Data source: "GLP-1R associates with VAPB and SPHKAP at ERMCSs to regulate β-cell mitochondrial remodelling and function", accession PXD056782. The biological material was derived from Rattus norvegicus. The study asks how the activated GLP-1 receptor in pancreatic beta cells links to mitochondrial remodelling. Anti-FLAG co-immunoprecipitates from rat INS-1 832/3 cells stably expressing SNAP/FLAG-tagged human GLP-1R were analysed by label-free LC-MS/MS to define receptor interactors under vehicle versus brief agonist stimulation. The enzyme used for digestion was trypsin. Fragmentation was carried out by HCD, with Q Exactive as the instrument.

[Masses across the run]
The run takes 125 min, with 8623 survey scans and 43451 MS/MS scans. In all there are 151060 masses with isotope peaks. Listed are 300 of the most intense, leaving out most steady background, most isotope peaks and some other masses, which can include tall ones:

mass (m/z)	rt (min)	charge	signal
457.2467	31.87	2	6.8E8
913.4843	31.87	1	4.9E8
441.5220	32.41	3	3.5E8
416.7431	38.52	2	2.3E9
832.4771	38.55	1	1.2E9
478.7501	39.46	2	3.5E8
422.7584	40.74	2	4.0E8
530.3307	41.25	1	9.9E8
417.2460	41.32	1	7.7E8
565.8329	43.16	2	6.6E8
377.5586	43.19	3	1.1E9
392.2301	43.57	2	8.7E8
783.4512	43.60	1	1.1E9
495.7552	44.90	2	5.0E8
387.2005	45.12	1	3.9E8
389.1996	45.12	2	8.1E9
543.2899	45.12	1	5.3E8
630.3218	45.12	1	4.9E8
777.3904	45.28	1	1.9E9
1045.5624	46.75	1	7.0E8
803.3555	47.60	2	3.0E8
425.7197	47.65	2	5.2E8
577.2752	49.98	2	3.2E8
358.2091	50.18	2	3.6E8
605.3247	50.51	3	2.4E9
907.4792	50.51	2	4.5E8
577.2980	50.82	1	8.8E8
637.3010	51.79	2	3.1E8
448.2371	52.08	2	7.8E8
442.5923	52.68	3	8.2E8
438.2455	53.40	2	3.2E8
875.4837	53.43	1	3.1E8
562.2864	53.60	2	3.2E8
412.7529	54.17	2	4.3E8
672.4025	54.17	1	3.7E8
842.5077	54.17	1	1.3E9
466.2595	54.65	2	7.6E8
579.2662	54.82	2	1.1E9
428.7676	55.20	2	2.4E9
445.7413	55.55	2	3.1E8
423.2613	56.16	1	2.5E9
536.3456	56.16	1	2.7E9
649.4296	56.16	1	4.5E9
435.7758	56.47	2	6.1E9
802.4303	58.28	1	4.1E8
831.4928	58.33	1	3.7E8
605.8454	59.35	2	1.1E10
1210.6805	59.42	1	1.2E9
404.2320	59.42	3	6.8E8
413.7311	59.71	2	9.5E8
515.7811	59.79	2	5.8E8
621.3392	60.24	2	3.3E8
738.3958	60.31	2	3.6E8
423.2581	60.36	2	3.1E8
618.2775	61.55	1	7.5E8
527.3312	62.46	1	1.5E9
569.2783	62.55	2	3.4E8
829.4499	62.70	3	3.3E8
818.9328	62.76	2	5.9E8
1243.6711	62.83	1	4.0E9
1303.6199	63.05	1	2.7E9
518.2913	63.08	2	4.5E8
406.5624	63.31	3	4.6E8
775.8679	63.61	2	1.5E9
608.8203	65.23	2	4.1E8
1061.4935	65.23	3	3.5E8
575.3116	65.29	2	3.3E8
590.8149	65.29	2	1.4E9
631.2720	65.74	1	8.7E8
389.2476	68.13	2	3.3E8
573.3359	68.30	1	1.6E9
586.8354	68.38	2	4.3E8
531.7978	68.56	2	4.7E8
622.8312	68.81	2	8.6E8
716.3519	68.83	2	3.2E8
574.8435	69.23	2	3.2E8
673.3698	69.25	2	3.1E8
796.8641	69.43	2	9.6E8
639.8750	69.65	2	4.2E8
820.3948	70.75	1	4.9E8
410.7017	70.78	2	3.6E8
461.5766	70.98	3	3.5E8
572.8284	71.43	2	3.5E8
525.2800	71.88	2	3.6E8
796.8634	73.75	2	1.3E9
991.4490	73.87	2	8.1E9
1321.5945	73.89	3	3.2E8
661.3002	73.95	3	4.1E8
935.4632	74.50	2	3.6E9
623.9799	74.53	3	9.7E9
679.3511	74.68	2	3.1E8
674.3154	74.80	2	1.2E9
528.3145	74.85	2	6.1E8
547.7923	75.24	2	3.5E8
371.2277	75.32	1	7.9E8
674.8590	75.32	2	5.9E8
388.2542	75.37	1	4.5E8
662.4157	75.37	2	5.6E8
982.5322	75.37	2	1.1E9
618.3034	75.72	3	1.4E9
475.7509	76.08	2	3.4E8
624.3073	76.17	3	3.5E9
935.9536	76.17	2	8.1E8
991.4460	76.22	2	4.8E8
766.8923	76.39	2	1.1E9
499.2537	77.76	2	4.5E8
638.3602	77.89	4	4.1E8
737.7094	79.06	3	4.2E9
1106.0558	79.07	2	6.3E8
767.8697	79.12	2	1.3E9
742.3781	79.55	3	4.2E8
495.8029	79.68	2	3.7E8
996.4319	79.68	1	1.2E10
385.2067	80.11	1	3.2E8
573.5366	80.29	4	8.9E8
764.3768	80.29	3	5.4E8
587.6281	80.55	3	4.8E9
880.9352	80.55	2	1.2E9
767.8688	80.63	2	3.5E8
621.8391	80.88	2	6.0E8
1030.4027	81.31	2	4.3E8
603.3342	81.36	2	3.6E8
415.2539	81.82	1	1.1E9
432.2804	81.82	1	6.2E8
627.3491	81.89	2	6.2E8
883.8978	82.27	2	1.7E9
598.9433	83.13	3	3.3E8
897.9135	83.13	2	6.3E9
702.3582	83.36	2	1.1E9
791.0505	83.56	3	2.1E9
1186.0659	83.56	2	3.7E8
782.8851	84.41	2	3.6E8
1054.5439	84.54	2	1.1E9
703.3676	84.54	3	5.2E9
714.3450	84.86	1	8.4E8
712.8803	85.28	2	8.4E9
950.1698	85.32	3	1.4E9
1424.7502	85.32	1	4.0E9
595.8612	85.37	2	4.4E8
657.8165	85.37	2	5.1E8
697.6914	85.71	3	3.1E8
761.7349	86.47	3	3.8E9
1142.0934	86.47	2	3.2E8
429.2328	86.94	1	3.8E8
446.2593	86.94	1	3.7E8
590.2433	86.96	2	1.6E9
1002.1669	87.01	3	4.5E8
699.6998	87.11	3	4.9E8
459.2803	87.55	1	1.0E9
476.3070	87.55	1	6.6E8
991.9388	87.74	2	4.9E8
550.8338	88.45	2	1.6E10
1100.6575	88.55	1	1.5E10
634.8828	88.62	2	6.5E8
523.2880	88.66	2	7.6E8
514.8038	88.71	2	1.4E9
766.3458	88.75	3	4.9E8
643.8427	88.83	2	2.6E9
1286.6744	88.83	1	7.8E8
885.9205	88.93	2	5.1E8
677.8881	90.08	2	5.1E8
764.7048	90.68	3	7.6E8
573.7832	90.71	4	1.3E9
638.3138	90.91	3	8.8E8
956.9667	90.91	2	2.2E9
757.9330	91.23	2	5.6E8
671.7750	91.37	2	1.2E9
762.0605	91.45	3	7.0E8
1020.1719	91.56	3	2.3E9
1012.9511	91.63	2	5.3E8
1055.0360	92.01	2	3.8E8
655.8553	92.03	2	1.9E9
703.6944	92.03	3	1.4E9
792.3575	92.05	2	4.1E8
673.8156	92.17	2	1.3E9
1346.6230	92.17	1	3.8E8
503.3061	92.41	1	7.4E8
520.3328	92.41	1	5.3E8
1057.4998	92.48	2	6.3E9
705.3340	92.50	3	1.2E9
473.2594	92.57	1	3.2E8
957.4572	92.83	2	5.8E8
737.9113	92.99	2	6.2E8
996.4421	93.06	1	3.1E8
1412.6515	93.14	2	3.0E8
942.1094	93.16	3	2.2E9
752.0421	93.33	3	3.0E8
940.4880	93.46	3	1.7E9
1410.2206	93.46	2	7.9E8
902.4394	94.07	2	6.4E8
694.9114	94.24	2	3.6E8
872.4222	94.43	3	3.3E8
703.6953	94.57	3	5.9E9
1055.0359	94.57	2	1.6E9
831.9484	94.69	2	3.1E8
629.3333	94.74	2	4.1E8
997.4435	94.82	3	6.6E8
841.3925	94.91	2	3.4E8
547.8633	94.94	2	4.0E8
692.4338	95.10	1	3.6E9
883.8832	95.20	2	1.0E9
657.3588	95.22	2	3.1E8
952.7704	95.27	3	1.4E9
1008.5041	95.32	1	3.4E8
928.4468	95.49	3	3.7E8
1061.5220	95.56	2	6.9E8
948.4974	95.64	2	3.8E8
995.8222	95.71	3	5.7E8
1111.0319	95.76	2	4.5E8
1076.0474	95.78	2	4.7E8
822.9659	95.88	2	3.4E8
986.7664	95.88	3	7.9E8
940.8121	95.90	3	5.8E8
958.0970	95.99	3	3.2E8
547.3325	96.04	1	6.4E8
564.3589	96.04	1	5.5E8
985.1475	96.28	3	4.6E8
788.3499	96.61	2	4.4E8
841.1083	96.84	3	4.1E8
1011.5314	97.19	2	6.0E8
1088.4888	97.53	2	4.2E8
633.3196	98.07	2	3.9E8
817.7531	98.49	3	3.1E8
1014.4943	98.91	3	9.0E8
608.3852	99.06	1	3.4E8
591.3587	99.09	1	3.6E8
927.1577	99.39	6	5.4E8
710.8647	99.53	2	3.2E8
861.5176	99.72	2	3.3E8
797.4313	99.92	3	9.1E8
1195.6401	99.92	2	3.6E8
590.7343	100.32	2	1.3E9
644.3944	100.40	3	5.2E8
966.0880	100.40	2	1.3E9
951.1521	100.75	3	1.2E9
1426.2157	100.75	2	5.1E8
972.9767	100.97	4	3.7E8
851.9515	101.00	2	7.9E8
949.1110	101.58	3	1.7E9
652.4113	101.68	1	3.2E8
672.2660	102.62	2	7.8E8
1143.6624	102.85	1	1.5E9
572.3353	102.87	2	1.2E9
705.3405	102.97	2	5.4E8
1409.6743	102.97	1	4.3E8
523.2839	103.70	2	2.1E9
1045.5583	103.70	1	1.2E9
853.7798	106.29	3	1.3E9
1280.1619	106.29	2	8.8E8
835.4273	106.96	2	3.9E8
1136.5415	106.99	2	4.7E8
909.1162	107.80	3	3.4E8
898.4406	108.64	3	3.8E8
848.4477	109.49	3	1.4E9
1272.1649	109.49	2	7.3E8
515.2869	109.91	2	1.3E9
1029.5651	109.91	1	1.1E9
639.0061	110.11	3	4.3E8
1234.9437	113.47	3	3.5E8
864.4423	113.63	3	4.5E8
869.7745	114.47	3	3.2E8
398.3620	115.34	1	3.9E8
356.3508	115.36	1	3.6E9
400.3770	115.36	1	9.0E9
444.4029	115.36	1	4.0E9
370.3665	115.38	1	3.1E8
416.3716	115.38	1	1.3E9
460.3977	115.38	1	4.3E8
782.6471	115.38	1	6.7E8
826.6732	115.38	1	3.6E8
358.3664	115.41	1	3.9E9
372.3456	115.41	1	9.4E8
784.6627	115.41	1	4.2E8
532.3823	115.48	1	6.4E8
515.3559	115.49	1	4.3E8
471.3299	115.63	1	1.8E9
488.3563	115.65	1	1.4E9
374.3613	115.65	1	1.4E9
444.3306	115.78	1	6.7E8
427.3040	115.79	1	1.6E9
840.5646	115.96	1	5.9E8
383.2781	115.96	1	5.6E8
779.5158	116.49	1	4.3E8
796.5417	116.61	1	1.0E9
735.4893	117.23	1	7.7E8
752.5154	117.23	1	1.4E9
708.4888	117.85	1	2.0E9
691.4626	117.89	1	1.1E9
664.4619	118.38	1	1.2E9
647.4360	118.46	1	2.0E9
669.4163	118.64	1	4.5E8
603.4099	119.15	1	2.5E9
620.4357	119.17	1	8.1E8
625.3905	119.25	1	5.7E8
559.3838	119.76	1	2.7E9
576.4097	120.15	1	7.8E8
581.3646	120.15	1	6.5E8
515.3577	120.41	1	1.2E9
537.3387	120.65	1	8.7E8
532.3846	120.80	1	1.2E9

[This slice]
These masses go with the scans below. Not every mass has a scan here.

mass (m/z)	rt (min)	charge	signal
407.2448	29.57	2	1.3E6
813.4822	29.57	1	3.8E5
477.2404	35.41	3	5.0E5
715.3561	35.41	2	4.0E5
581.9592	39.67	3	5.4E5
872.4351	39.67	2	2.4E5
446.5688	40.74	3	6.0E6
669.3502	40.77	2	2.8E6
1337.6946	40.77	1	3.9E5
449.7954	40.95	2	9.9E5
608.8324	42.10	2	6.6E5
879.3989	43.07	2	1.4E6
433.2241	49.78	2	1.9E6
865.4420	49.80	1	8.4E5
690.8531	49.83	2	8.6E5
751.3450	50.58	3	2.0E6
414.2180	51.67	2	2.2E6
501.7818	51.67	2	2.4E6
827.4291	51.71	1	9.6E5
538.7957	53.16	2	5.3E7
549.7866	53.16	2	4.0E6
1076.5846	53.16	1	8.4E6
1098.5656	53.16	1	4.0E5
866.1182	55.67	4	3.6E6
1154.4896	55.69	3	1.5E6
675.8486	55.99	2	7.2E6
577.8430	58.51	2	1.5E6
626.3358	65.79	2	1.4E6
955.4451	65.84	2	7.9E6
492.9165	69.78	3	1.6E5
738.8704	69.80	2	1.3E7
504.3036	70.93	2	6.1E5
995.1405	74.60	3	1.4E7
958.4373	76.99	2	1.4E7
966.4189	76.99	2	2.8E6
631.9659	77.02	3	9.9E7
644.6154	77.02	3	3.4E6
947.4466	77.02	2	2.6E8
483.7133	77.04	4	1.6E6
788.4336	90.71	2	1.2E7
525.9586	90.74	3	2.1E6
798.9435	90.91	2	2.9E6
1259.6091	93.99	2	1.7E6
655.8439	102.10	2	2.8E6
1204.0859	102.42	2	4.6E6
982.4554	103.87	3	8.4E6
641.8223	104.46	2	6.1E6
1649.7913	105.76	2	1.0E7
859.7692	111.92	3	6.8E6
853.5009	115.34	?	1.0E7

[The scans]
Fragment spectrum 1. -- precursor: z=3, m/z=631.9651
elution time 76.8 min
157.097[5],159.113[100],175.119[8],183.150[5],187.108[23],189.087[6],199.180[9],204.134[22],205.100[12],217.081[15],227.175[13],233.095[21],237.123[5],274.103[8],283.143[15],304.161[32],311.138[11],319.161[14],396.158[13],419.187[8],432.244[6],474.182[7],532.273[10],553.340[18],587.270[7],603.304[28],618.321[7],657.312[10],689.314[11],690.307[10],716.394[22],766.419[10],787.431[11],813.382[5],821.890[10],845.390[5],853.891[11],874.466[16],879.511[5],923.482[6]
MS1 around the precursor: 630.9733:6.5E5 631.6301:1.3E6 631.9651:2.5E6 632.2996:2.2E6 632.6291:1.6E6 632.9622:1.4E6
Plausible peptides:
#1 ASDAEIMSSQSALALDER: secure
Fragment assignments:
y1 175.119
y2 304.161
y3 419.187
y4 532.273
y5 603.304
y6 716.394
y7 787.431
y8 874.466
b3 274.103
b5 474.182
b6 587.270

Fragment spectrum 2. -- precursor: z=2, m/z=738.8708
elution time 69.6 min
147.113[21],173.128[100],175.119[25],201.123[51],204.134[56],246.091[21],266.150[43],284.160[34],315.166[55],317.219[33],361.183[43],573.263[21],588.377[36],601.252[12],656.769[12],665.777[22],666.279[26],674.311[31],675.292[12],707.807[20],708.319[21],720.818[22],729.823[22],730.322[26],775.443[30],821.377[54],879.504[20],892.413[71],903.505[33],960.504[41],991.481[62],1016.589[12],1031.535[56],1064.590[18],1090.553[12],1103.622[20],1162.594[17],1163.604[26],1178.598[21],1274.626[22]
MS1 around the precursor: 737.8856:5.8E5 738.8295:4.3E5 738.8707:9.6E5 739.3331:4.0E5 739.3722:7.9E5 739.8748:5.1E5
Plausible peptides:
#1 SLNMADQEGTLIGK: secure
Fragment assignments:
y1 147.113
y2 204.134
y3 317.219
y9 960.504
y10 1031.535
b2 201.123
b3 315.166
a2 173.128
Likely interfering peptide: TTPSVVAFTPDGER (2+, m/z 738.87): y1 175.119, y3 361.183, y5 573.263, y6 674.311, y7 821.377, y8 892.413, y9 991.481, y10 1090.553

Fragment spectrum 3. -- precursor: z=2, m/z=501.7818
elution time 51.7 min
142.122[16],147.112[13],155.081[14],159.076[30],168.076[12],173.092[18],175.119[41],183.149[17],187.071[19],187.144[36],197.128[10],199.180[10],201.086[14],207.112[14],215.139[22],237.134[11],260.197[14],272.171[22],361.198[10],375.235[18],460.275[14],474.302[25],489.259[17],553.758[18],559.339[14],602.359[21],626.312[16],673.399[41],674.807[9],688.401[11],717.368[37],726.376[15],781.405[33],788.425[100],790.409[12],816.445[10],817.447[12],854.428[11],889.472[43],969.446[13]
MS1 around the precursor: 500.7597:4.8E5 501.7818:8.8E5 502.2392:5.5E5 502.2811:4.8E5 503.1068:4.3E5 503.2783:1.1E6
Plausible peptides:
#1 LTDAQVLSR: secure
Fragment assignments:
y1 175.119
y3 375.235
y4 474.302
y5 602.359
y6 673.399
y7 788.425
y8 889.472
b2 215.139
b2-H2O 197.128
a2 187.144
int(DA-CO) 159.076
int(DA) 187.071

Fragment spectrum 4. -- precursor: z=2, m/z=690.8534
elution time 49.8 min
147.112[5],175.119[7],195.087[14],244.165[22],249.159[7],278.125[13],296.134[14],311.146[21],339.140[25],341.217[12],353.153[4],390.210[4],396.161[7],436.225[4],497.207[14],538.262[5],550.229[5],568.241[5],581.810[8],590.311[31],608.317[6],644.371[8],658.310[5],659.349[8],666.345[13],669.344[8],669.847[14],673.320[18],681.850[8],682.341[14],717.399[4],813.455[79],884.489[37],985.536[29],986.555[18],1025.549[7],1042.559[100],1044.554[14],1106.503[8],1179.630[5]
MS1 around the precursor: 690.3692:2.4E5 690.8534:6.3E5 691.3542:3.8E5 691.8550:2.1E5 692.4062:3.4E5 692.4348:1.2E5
Plausible peptides:
#1 (carb)-SAHGTAPVNIAGSR: probable
Fragment assignments:
y1 175.119
y4 390.210
y8 813.455
y9 884.489
y10 985.536
y11 1042.559
y12 1179.630
y12++ 590.311
b3 339.140
b4 396.161
b5 497.207
b6 568.241
b6-H2O 550.229
a3 311.146
precursor-H2O++ 681.850
precursor-NH3++ 682.341
int(HG) 195.087
int(HGT-H2O) 278.125
int(HGT) 296.134

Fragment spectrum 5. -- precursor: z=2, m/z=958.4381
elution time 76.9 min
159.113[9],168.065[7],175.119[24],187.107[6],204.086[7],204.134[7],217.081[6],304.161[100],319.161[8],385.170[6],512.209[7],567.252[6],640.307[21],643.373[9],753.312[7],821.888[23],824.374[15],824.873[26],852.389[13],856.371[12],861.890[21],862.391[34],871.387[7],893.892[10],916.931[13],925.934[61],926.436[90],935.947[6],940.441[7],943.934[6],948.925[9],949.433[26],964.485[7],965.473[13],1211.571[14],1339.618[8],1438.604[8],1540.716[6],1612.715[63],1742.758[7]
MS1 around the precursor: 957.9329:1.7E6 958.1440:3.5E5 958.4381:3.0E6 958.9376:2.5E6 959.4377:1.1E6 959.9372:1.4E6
Plausible peptides: no reliable match

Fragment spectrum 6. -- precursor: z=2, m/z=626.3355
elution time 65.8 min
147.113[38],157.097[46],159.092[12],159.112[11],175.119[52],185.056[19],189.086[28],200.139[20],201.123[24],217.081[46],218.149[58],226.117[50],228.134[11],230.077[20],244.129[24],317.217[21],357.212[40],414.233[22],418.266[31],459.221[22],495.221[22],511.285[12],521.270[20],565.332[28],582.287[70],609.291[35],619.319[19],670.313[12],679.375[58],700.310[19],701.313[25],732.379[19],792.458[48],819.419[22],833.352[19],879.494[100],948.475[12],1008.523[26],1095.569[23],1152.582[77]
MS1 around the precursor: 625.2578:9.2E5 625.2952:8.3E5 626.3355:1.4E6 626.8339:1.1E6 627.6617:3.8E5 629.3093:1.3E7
Plausible peptides:
#1 VGSESLNFTVAK: secure
Fragment assignments:
y1 147.113
y2 218.149
y3 317.217
y4 418.266
y5 565.332
y6 679.375
y7 792.458
y8 879.494
y9 1008.523
y10 1095.569
y11 1152.582
b2 157.097
b3 244.129
y2-H2O 200.139
y2-NH3 201.123
b3-H2O 226.117
int(SE-CO) 189.086
int(SE) 217.081
int(LN) 228.134

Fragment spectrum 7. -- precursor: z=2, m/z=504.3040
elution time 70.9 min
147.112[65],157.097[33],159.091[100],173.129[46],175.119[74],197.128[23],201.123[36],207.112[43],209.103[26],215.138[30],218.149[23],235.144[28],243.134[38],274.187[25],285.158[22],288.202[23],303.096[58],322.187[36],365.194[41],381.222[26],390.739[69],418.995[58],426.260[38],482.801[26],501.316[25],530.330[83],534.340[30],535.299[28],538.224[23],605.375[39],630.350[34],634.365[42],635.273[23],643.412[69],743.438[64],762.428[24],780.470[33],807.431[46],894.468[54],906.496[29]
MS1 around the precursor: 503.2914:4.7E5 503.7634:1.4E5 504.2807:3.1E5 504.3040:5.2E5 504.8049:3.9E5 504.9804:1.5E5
Plausible peptides:
#1 (carb)-LAHLGVQVK: probable
Fragment assignments:
y1 147.112
y5 530.330
y6 643.412
y7 780.470
y7++ 390.739
y8++ 426.260
b1 157.097
b3 365.194
b5 535.299
b6 634.365
b7 762.428
int(GVQ) 285.158
int(AHL) 322.187

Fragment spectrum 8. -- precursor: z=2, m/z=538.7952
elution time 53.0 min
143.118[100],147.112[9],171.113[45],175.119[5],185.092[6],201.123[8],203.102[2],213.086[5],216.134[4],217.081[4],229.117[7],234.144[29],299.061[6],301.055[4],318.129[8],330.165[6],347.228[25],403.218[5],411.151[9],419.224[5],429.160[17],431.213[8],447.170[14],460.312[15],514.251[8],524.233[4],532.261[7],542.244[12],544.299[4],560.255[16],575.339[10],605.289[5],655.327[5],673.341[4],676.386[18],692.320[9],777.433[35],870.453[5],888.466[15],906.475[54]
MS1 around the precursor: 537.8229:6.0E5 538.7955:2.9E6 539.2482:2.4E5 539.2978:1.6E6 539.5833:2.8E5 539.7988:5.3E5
Plausible peptides:
#1 AVETTDIISK: secure
Fragment assignments:
y1 147.112
y2 234.144
y3 347.228
y4 460.312
y5 575.339
y6 676.386
y7 777.433
y8 906.475
b2 171.113
y2-H2O 216.134
y8-H2O 888.466
a2 143.118
int(TT-H2O) 185.092
int(IS) 201.123
int(TT) 203.102
int(TD) 217.081
int(VE) 229.117
int(TTD) 318.129
int(VET) 330.165
int(VETT) 431.213
int(ETTD) 447.170

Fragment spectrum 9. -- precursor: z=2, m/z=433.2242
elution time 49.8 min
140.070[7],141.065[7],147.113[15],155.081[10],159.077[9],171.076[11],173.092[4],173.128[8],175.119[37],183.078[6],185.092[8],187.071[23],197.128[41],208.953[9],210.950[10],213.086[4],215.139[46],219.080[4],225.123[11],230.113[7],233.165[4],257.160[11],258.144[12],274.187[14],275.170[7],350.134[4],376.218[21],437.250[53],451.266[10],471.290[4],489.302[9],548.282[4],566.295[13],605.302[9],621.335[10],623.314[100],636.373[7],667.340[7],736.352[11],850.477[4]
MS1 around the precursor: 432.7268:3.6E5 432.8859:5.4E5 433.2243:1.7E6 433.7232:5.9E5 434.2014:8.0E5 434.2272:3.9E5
Plausible peptides:
#1 EIGEYVR: secure
Fragment assignments:
y1 175.119
y2 274.187
y3 437.250
y4 566.295
y5 623.314
y2-NH3 257.160
y4-H2O 548.282
y5-H2O 605.302
b2-H2O 225.123
a2 215.139
int(GE-CO) 159.077
int(GE) 187.071
int(GEY) 350.134

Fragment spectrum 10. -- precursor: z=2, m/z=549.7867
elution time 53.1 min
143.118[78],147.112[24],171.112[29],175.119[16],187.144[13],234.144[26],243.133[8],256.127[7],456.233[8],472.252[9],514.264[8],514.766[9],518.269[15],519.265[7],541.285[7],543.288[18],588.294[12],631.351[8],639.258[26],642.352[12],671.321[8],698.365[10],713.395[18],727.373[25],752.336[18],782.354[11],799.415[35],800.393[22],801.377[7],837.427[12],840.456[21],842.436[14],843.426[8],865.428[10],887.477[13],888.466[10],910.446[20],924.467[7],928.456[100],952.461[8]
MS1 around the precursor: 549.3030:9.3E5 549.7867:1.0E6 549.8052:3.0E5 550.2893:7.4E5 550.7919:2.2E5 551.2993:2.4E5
Compared with scan 8, this peptide measures about 21.98 Da heavier. Shared peaks include scan 8's b2, y1 and y2. Moved by the same mass: scan 8's y6 to 698.365, y7 to 799.415, y8 to 928.456.
Plausible peptides:
#1 AVETTDIISK with a sodium ion in place of a proton (+21.982 Da); the site is not settled: probable
Fragment assignments:
y1 147.112
y2 234.144
y6 698.365
y7 799.415
y8 928.456
y9++ 514.264
b2 171.112
b6 639.258
b7 752.336
b8 865.428
b9 952.461
y8-H2O 910.446
a2 143.118
a8 837.427
a9 924.467
y9++ iso1 514.766

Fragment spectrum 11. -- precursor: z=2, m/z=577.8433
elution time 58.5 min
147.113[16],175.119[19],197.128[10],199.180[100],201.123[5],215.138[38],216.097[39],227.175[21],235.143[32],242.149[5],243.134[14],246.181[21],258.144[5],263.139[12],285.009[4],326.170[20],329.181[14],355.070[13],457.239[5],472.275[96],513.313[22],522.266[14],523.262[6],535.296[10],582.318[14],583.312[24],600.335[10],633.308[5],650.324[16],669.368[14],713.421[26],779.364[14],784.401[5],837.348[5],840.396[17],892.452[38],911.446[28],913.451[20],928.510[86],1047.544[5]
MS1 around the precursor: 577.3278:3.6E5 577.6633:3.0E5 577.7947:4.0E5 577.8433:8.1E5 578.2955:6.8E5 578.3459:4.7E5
Plausible peptides:
#1 LISQIQPEVK: secure
Fragment assignments:
y1 147.113
y2 246.181
y4 472.275
y5 600.335
y6 713.421
y8 928.510
b2 227.175
y5-NH3 583.312
a2 199.180
int(IS) 201.123
int(SQ) 216.097
int(QI) 242.149
int(PEV) 326.170
int(ISQ) 329.181
int(SQIQ) 457.239

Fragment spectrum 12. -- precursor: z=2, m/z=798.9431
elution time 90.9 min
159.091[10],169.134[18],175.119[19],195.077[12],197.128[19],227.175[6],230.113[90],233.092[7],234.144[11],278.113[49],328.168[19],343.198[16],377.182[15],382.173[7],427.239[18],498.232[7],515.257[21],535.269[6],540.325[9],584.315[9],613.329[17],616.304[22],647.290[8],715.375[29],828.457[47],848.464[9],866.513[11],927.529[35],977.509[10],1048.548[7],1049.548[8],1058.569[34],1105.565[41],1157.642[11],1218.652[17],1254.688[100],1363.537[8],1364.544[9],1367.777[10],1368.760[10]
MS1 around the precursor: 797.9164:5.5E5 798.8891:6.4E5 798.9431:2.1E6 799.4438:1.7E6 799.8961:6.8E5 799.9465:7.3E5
Plausible peptides:
#1 TQLPVMVIVTPQDR: secure
Fragment assignments:
y1 175.119
y4 515.257
y5 616.304
y6 715.375
y7 828.457
y8 927.529
y9 1058.569
y10 1157.642
y11 1254.688
y12 1367.777
b2 230.113
b3 343.198
y4-NH3 498.232
int(PV-CO) 169.134
int(PV) 197.128
int(PVM) 328.168
int(PVMV) 427.239
int(PVMVI) 540.325
Likely interfering peptide: YNVLGAETVLTQMR (2+, m/z 797.92): b2 278.113, b3 377.182, y4 535.269, y7 848.464, y8 977.509, y9 1048.548, y10 1105.565, y11 1218.652

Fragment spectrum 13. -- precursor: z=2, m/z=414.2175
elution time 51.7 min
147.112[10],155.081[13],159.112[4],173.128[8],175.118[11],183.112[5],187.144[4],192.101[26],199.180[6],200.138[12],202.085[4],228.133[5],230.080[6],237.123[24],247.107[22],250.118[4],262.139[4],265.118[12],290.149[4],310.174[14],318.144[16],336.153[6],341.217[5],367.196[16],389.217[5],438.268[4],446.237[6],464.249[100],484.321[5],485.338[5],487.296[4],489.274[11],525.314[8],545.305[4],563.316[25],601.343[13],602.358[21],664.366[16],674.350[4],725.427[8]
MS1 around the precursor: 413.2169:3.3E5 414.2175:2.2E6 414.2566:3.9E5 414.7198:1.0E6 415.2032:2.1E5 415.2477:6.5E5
Plausible peptides:
#1 YTVPGYK: secure
Fragment assignments:
y1 147.112
y2 310.174
y3 367.196
y4 464.249
y5 563.316
y6 664.366
b2 265.118
y4-H2O 446.237
b2-H2O 247.107
a2 237.123
int(PG) 155.081
int(PGY) 318.144

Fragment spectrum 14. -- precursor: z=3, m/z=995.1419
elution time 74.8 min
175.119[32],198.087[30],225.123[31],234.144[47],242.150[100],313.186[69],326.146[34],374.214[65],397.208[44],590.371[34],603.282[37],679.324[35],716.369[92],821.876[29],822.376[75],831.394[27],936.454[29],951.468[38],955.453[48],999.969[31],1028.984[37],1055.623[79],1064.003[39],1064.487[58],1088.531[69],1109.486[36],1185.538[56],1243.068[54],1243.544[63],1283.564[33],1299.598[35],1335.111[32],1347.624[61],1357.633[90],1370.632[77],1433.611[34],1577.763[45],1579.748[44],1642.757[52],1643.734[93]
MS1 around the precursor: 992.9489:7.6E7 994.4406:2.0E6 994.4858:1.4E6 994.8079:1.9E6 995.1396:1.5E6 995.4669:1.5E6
Plausible peptides:
#1 ASAEGEATAVVSPGVTQAVVEEHCASPEEK isolated at M+1: uncertain
#2 VDEQMVVLMDPM(ox)EDPDDILRAHRSR: outside chance
More than one peptide fits the precursor and some of the fragments.
Fragment assignments under the best match:
y18++ 955.453

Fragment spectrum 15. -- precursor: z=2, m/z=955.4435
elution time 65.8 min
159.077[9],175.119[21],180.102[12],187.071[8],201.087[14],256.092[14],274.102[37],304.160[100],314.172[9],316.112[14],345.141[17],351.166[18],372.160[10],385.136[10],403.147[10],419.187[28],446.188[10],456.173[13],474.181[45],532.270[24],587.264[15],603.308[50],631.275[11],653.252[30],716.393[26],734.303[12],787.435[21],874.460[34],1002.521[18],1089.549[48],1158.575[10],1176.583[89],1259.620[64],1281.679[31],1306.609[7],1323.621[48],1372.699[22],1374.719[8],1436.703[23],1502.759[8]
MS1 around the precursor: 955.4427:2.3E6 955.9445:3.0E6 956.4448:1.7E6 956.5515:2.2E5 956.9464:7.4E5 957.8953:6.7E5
Relative to scan 1, this peptide measures about 16.00 Da heavier. Shared peaks include scan 1's y1, y2, y3, y4, y5, y6, y7 and y8.
Plausible peptides:
#1 ASDAEIM(ox)SSQSALALDER: secure
Fragment assignments:
y1 175.119
y2 304.160
y3 419.187
y4 532.270
y5 603.308
y6 716.393
y7 787.435
y8 874.460
y9 1002.521
y10 1089.549
y11 1176.583
y12 1323.621
y13 1436.703
b2 159.077
b3 274.102
b4 345.141
b5 474.181
b6 587.264
b7 734.303
y11-H2O 1158.575
y12-CH4SO 1259.620
y13-CH4SO 1372.699
b3-H2O 256.092
b5-H2O 456.173
a5 446.188
int(DA) 187.071
int(AE) 201.087
int(AEI) 314.172
int(DAE) 316.112
int(SDAE) 403.147

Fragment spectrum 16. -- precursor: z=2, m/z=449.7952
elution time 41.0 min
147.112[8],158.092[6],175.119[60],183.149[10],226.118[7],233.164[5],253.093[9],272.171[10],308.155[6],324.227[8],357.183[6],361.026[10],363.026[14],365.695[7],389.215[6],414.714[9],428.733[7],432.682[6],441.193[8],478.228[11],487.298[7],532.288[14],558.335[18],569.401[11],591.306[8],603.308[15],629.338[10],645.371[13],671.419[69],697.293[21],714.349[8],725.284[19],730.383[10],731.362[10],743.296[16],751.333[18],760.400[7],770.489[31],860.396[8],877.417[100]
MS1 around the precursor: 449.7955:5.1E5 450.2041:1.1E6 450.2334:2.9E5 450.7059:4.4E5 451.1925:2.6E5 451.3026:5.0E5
Plausible peptides:
#1 KVLAIQAR: uncertain
#2 KVLALQAR: uncertain
The sequence fits with Ile and with Leu.
Fragment assignments under the best match:
y1 175.119
y4 487.298
y5 558.335
y6 671.419
y7 770.489
y1-NH3 158.092
y3-NH3 357.183
b3-NH3 324.227

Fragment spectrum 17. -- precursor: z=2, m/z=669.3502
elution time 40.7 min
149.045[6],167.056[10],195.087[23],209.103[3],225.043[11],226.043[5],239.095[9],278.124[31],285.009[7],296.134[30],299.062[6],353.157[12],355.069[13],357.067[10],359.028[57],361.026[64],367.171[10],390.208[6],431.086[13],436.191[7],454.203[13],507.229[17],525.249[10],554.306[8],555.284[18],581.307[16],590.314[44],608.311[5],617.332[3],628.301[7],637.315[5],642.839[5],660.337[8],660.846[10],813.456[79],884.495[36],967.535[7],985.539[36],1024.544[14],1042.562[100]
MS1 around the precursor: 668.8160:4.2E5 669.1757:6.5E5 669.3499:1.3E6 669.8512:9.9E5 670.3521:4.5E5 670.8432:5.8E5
Against scan 4, this peptide measures about 43.01 Da lighter. Shared peaks include that scan's y4, y8, y9, y10, y11 and y12++. Shifted by that mass: scan 4's b3 to 296.134, b4 to 353.157, b5 to 454.203.
Plausible peptides:
#1 SAHGTAPVNIAGSR: secure
Fragment assignments:
y4 390.208
y6 617.332
y8 813.456
y9 884.495
y10 985.539
y11 1042.562
y12++ 590.314
b3 296.134
b4 353.157
b5 454.203
y10-H2O 967.535
y11-H2O 1024.544
y12-H2O++ 581.307
b3-H2O 278.124
b5-H2O 436.191
b6-H2O 507.229
precursor-H2O++ 660.337
int(HG) 195.087
int(AH) 209.103
int(AHGT) 367.171

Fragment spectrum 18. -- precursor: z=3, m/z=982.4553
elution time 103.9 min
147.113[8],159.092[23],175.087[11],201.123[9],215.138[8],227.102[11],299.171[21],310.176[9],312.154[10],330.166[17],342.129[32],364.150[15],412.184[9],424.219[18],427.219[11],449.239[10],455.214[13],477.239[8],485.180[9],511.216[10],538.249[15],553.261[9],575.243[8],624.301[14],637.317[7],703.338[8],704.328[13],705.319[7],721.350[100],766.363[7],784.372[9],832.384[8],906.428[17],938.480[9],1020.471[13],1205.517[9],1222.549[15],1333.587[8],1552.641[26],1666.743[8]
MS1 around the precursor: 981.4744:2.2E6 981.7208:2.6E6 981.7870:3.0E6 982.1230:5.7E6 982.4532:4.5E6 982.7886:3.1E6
Plausible peptides: unknown

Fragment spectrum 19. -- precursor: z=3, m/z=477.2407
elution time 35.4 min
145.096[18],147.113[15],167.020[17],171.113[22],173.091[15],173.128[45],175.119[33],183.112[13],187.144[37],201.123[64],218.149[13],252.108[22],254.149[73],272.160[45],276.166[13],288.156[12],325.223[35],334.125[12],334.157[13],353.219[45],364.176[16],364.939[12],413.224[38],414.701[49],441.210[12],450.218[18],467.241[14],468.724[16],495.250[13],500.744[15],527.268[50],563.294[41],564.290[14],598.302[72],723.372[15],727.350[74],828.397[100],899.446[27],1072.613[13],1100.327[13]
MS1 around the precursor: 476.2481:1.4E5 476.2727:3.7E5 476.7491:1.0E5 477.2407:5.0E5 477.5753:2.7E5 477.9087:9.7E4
Plausible peptides:
#1 QSTLTATEANHTR: secure
Fragment assignments:
y1 175.119
y2 276.166
y3 413.224
y4 527.268
y5 598.302
y6 727.350
y6++ 364.176
y7 828.397
y7++ 414.701
y8 899.446
y8++ 450.218
y9++ 500.744
y8-H2O++ 441.210
int(TA-CO) 145.096
int(TA) 173.091
int(NH) 252.108

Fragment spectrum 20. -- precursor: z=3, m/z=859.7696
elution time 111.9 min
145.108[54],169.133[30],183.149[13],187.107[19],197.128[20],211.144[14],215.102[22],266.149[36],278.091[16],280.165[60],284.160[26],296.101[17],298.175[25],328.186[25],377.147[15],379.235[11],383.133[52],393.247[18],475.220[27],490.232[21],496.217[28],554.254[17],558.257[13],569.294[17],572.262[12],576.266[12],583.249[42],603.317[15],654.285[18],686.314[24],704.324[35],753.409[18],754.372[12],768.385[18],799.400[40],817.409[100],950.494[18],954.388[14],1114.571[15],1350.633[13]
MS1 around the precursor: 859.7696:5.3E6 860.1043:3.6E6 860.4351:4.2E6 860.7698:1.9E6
Plausible peptides: not identified

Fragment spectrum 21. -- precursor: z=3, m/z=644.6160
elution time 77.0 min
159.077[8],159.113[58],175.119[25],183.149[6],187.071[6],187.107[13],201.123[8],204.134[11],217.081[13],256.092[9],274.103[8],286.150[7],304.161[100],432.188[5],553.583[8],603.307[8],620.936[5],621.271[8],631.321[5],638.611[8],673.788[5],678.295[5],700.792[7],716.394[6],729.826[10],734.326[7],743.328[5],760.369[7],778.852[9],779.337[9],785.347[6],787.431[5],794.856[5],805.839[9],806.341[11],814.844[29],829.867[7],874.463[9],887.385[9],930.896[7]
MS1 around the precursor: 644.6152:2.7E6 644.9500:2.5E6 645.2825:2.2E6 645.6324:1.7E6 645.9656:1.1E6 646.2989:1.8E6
Against scan 1, the neutral mass is about 37.95 Da heavier. The peaks in common include scan 1's b3, y1, y2, y5, y6, y7 and y8.
Plausible peptides:
#1 ASDAEIMSSQSALALDER, carrying a calcium ion in place of two protons (+37.947 Da) at an undetermined site: probable
Fragment assignments:
y1 175.119
y2 304.161
y5 603.307
y6 716.394
y7 787.431
y8 874.463
y15++ 829.867
y15+++ 553.583
y16++ 887.385
y17++ 930.896
y17+++ 620.936
b2 159.077
b3 274.103
y2-H2O 286.150
y14-H2O++ 785.347
b3-H2O 256.092
precursor-H2O+++ 638.611
int(DA) 187.071
y17+++ iso1 621.271

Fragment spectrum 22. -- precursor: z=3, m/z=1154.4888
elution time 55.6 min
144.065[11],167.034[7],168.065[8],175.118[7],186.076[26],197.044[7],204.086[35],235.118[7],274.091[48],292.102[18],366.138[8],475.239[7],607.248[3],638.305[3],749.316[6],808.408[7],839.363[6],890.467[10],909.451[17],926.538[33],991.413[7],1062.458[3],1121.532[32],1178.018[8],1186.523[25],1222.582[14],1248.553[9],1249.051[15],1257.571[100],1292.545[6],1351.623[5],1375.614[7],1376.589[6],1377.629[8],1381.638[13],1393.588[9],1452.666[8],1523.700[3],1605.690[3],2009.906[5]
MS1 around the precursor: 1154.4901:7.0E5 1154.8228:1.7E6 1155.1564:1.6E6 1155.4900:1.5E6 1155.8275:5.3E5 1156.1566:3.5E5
Plausible peptides:
#1 AAPHQEDNQATETPDTGLYYHR, carrying O-linked sugar of composition HexNAc1Hex1NeuAc2 (+947.323 Da) at an undetermined site: probable
Fragment assignments:
y1 175.118
y3 475.239
y4 638.305
y6 808.408
y7 909.451
y9 1121.532
y10 1222.582
y11 1351.623
y12 1452.666
y13 1523.700
y17 2009.906
y20++ 1186.523
b7 749.316
b9 991.413
b10 1062.458
b12 1292.545
b13 1393.588
b15 1605.690
y20-NH3++ 1178.018
oxonium HexNAc fragment 144.065
oxonium HexNAc-2H2O 168.065
oxonium HexNAc-H2O 186.076
oxonium HexNAc 204.086
oxonium NeuAc-H2O 274.091
oxonium NeuAc 292.102
oxonium HexHexNAc 366.138
Y0++ 1257.571
int(PH) 235.118
int(PHQED) 607.248

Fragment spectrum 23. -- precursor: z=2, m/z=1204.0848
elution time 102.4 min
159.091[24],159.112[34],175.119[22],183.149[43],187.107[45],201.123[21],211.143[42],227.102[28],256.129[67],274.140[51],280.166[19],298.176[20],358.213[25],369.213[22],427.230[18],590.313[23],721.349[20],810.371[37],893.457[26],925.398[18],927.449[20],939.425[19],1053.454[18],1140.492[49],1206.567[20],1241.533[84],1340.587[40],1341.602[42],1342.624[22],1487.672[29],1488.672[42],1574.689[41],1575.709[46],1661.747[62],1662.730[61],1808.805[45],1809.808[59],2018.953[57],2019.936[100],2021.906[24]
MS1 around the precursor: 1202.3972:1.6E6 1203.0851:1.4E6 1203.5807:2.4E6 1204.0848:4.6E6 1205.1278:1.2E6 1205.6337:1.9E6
Plausible peptides:
#1 SVSLPIFSSFVTSQDENSASFR isolated at M+2: secure
Fragment assignments:
y1 175.119
y7 810.371
y8 925.398
y9 1053.454
y10 1140.492
y11 1241.533
y12 1340.587
y13 1487.672
y14 1574.689
y15 1661.747
y16 1808.805
y18 2018.953
b2 187.107
b3 274.140
b3-H2O 256.129
b4-H2O 369.213
a2 159.112
int(LP-CO) 183.149
int(SL) 201.123
int(LP) 211.143
int(SLP-H2O) 280.166
int(SLP) 298.176
int(PIF) 358.213
y12 iso1 1341.602
y13 iso1 1488.672
y16 iso1 1809.808

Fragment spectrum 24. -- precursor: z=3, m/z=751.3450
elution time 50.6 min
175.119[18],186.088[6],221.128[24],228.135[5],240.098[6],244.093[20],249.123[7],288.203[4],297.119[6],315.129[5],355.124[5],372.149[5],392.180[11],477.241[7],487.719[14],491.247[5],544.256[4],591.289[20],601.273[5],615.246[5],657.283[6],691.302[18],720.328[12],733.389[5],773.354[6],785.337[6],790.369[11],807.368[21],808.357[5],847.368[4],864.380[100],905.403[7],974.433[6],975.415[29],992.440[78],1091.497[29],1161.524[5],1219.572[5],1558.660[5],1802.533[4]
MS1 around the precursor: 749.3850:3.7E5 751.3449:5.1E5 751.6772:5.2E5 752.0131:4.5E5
Plausible peptides:
#1 TFQGQEVDQQVQGSENSSQR: secure
Fragment assignments:
y1 175.119
y4 477.241
y5 591.289
y6 720.328
y7 807.368
y8 864.380
y9 992.440
y10 1091.497
y11 1219.572
b2 249.123
b6 691.302
b7 790.369
b8 905.403
b10 1161.524
y8-NH3 847.368
y9-H2O 974.433
y9-NH3 975.415
y9-H2O++ 487.719
y11-H2O++ 601.273
b5-H2O 544.256
b7-NH3 773.354
a2 221.128
int(QG) 186.088
int(QV) 228.135
int(DQ) 244.093
int(GQE-H2O) 297.119
int(GQE) 315.129
int(DQQ) 372.149

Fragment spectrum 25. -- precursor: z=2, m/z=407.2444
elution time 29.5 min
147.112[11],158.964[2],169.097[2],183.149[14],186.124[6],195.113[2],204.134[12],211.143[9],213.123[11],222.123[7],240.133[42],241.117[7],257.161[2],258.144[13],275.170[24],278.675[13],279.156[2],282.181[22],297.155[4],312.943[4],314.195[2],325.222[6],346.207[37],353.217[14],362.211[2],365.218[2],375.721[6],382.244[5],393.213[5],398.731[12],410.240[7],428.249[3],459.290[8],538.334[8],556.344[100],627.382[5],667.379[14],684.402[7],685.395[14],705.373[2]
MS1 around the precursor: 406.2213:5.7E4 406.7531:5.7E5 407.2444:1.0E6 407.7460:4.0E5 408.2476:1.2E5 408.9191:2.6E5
Plausible peptides:
#1 KEPIAAGK: secure
Fragment assignments:
y1 147.112
y2 204.134
y3 275.170
y4 346.207
y5 459.290
y6 556.344
y6++ 278.675
y7 685.395
b2 258.144
b7 667.379
y2-H2O 186.124
y3-H2O 257.161
b2-H2O 240.133
b2-NH3 241.117
precursor-NH3++ 398.731
int(PI-CO) 183.149
int(PI) 211.143
int(PIA) 282.181
int(PIAA) 353.217
int(PIAAG) 410.240

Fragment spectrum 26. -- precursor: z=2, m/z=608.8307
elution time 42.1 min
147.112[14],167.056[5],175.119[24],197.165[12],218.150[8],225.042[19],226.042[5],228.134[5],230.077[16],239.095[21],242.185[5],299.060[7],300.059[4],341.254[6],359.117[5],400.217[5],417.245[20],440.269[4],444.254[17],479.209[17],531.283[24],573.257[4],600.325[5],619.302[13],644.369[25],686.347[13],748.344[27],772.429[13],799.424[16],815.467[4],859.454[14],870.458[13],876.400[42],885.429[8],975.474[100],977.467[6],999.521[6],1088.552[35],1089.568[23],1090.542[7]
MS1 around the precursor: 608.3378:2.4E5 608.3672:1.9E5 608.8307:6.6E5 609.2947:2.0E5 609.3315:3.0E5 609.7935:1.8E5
Plausible peptides:
#1 KIVQESDLER: secure
Fragment assignments:
y1 175.119
y3 417.245
y5 619.302
y6 748.344
y7 876.400
y8 975.474
y9 1088.552
b2 242.185
b3 341.254
y3-NH3 400.217
int(VQ) 228.134

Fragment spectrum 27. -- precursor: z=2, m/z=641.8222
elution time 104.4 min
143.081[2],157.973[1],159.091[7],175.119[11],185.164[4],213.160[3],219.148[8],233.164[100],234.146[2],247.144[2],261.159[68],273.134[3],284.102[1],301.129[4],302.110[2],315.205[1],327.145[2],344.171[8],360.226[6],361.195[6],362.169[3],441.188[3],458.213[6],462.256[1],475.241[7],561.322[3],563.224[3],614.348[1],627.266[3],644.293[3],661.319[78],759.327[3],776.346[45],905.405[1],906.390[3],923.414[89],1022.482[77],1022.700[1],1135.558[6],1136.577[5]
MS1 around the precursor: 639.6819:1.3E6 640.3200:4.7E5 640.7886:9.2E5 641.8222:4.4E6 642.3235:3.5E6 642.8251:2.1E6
Plausible peptides:
#1 FLVFDWNWR: secure
Fragment assignments:
y1 175.119
y2 361.195
y3 475.241
y4 661.319
y5 776.346
y6 923.414
y7 1022.482
y8 1135.558
b2 261.159
b3 360.226
y2-NH3 344.171
y3-NH3 458.213
y4-NH3 644.293
y5-NH3 759.327
y6-NH3 906.390
a2 233.164
int(LV-CO) 185.164
int(LV) 213.160
int(VF-CO) 219.148
int(VF) 247.144
int(WN-CO) 273.134
int(WN) 301.129
int(DW) 302.110
int(VFD) 362.169
int(FDWN) 563.224
imm W 159.091

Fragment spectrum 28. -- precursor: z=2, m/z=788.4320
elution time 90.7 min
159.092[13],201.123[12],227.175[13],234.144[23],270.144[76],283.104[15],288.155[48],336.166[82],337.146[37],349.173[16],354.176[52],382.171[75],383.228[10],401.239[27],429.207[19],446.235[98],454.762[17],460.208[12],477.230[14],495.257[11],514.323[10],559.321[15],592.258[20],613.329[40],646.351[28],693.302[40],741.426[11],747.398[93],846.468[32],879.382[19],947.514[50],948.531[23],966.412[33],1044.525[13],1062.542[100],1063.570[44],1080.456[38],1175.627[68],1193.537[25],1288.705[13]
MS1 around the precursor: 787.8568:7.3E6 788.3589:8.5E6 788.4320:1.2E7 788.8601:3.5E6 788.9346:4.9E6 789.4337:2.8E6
Plausible peptides:
#1 SSLLLDTVTSIPSSR: secure
Fragment assignments:
y4 446.235
y5 559.321
y6 646.351
y7 747.398
y8 846.468
y9 947.514
y10 1062.542
y11 1175.627
y12 1288.705
b3 288.155
b4 401.239
b5 514.323
y4-NH3 429.207
y10-H2O 1044.525
b3-H2O 270.144
b4-H2O 383.228
int(SL) 201.123
int(LL) 227.175

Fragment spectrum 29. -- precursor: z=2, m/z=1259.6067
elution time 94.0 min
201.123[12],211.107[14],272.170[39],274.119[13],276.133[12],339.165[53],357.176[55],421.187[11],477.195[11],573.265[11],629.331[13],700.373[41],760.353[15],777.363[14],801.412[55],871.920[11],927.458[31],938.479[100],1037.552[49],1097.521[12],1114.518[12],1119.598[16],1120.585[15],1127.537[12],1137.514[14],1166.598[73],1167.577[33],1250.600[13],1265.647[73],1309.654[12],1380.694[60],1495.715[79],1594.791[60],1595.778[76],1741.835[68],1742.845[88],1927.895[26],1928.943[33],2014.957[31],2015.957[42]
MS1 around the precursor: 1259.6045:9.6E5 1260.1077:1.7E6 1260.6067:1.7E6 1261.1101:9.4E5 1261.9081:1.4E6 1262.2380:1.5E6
Plausible peptides:
#1 EVQFSWFVDDVEVHTAQTQPR: secure
Fragment assignments:
y2 272.170
y5 629.331
y6 700.373
y7 801.412
y8 938.479
y9 1037.552
y10 1166.598
y11 1265.647
y12 1380.694
y13 1495.715
y14 1594.791
y15 1741.835
y16 1927.895
y17 2014.957
b3 357.176
b6 777.363
b2-H2O 211.107
b3-H2O 339.165
b5-H2O 573.265
a2 201.123
precursor-H2O++ 1250.600
int(SW) 274.119
int(QF) 276.133
int(FSW) 421.187
int(FVDD) 477.195
y15 iso1 1742.845
y17 iso1 2015.957

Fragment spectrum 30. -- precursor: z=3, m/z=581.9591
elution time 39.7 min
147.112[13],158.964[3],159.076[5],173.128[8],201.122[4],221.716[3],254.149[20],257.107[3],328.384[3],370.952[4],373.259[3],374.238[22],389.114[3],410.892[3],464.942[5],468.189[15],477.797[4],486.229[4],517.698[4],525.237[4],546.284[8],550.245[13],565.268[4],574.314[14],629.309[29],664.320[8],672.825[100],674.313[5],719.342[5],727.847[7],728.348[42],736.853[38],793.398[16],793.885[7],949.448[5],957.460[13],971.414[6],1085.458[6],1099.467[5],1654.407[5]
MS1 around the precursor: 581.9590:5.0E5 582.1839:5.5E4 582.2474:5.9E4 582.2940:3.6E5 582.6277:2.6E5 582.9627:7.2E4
Plausible peptides:
#1 ASLQSGSRPGQEGDGGLK: probable
Fragment assignments:
y1 147.112
y4 374.238
y6 546.284
y10 957.460
y13++ 629.309
y14++ 672.825
y15++ 736.853
y16++ 793.398
b2 159.076
y14-NH3++ 664.320
y15-H2O++ 727.847
y15-NH3++ 728.348
b3-H2O 254.149
int(SL-CO) 173.128
int(SL) 201.122

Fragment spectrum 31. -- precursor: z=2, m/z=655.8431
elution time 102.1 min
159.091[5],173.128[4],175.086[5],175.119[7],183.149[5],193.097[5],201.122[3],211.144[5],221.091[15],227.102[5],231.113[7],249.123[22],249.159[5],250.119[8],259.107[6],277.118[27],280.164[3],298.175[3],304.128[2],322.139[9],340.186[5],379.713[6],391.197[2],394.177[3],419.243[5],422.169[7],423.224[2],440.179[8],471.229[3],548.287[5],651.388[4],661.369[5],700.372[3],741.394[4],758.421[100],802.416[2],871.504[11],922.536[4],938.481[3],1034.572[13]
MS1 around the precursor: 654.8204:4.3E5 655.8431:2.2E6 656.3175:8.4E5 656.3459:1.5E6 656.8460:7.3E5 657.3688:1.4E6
Plausible peptides:
#1 EFYIPLEMLR: secure
Fragment assignments:
y1 175.119
y3 419.243
y4 548.287
y5 661.369
y6 758.421
y6++ 379.713
y7 871.504
y8 1034.572
b2 277.118
b3 440.179
y6-NH3 741.394
b2-H2O 259.107
b3-H2O 422.169
a2 249.123
int(IP-CO) 183.149
int(IP) 211.144
int(PLE) 340.186
int(PLEM) 471.229

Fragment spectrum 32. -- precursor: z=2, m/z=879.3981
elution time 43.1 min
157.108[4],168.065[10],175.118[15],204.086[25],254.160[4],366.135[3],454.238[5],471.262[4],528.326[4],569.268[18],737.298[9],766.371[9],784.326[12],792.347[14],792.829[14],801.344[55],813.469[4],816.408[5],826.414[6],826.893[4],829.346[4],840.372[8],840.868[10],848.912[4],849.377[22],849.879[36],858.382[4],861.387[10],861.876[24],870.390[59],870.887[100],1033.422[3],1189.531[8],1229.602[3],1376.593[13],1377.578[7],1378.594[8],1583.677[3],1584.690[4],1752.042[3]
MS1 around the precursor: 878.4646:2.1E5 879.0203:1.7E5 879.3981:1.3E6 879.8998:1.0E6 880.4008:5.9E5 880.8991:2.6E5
Plausible peptides:
#1 RPAEDMEEEQAFKR with a sodium ion in place of a proton (+21.982 Da); the site is not settled: uncertain
Fragment assignments:
y1 175.118
y9 1189.531
y13++ 801.344
b2 254.160
b4 454.238
b5 569.268
b7 829.346
b13 1583.677
b13++ 792.347
y1-H2O 157.108
y13-NH3++ 792.829
precursor-H2O++ 870.390
precursor-NH3++ 870.887
b13 iso1 1584.690

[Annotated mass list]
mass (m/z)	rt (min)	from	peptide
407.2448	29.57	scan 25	KEPIAAGK
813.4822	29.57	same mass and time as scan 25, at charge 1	KEPIAAGK
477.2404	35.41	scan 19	QSTLTATEANHTR
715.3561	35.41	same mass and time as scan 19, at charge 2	QSTLTATEANHTR
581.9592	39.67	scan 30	ASLQSGSRPGQEGDGGLK
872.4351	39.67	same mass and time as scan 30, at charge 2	ASLQSGSRPGQEGDGGLK
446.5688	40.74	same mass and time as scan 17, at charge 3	SAHGTAPVNIAGSR
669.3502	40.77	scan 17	SAHGTAPVNIAGSR
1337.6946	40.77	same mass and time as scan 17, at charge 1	SAHGTAPVNIAGSR
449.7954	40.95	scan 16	KVLAIQAR (I or L uncertain)
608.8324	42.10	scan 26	KIVQESDLER
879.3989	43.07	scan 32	RPAEDMEEEQAFKR plus a sodium ion in place of a proton (+21.982 Da), site not determined (only a guess)
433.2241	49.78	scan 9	EIGEYVR
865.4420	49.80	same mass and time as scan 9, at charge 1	EIGEYVR
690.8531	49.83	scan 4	(carb)-SAHGTAPVNIAGSR
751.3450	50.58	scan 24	TFQGQEVDQQVQGSENSSQR
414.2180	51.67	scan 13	YTVPGYK
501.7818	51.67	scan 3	LTDAQVLSR
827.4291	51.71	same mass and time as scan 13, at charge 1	YTVPGYK
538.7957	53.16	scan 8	AVETTDIISK
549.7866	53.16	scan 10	AVETTDIISK + a sodium ion in place of a proton (+21.982 Da) (site open)
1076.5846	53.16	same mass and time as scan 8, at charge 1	AVETTDIISK
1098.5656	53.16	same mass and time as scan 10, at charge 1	AVETTDIISK, carrying a sodium ion in place of a proton (+21.982 Da) at an undetermined site
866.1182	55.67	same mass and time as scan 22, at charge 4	AAPHQEDNQATETPDTGLYYHR and O-linked sugar of composition HexNAc1Hex1NeuAc2 (+947.323 Da), position not fixed by the fragments
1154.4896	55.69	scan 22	AAPHQEDNQATETPDTGLYYHR plus O-linked sugar of composition HexNAc1Hex1NeuAc2 (+947.323 Da), site not determined
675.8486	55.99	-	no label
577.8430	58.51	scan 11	LISQIQPEVK
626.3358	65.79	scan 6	VGSESLNFTVAK
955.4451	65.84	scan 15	ASDAEIM(ox)SSQSALALDER
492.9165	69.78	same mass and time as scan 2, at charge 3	SLNMADQEGTLIGK
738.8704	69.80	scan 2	SLNMADQEGTLIGK
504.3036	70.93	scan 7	(carb)-LAHLGVQVK
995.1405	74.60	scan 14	ASAEGEATAVVSPGVTQAVVEEHCASPEEK isolated at M+1 (only a guess)
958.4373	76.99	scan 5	no label
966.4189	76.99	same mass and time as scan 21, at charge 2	ASDAEIMSSQSALALDER plus a calcium ion in place of two protons (+37.947 Da), site not determined
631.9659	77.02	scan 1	ASDAEIMSSQSALALDER
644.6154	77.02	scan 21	ASDAEIMSSQSALALDER plus a calcium ion in place of two protons (+37.947 Da), site not determined
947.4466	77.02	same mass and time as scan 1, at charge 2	ASDAEIMSSQSALALDER
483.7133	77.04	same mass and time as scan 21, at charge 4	ASDAEIMSSQSALALDER, carrying a calcium ion in place of two protons (+37.947 Da) at an undetermined site
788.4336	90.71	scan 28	SSLLLDTVTSIPSSR
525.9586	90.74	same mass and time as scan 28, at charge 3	SSLLLDTVTSIPSSR
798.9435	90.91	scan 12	TQLPVMVIVTPQDR
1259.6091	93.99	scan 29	EVQFSWFVDDVEVHTAQTQPR
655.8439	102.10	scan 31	EFYIPLEMLR
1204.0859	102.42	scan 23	SVSLPIFSSFVTSQDENSASFR isolated at M+2
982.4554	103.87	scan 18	no label
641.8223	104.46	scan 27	FLVFDWNWR
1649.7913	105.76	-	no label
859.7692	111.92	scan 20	no label
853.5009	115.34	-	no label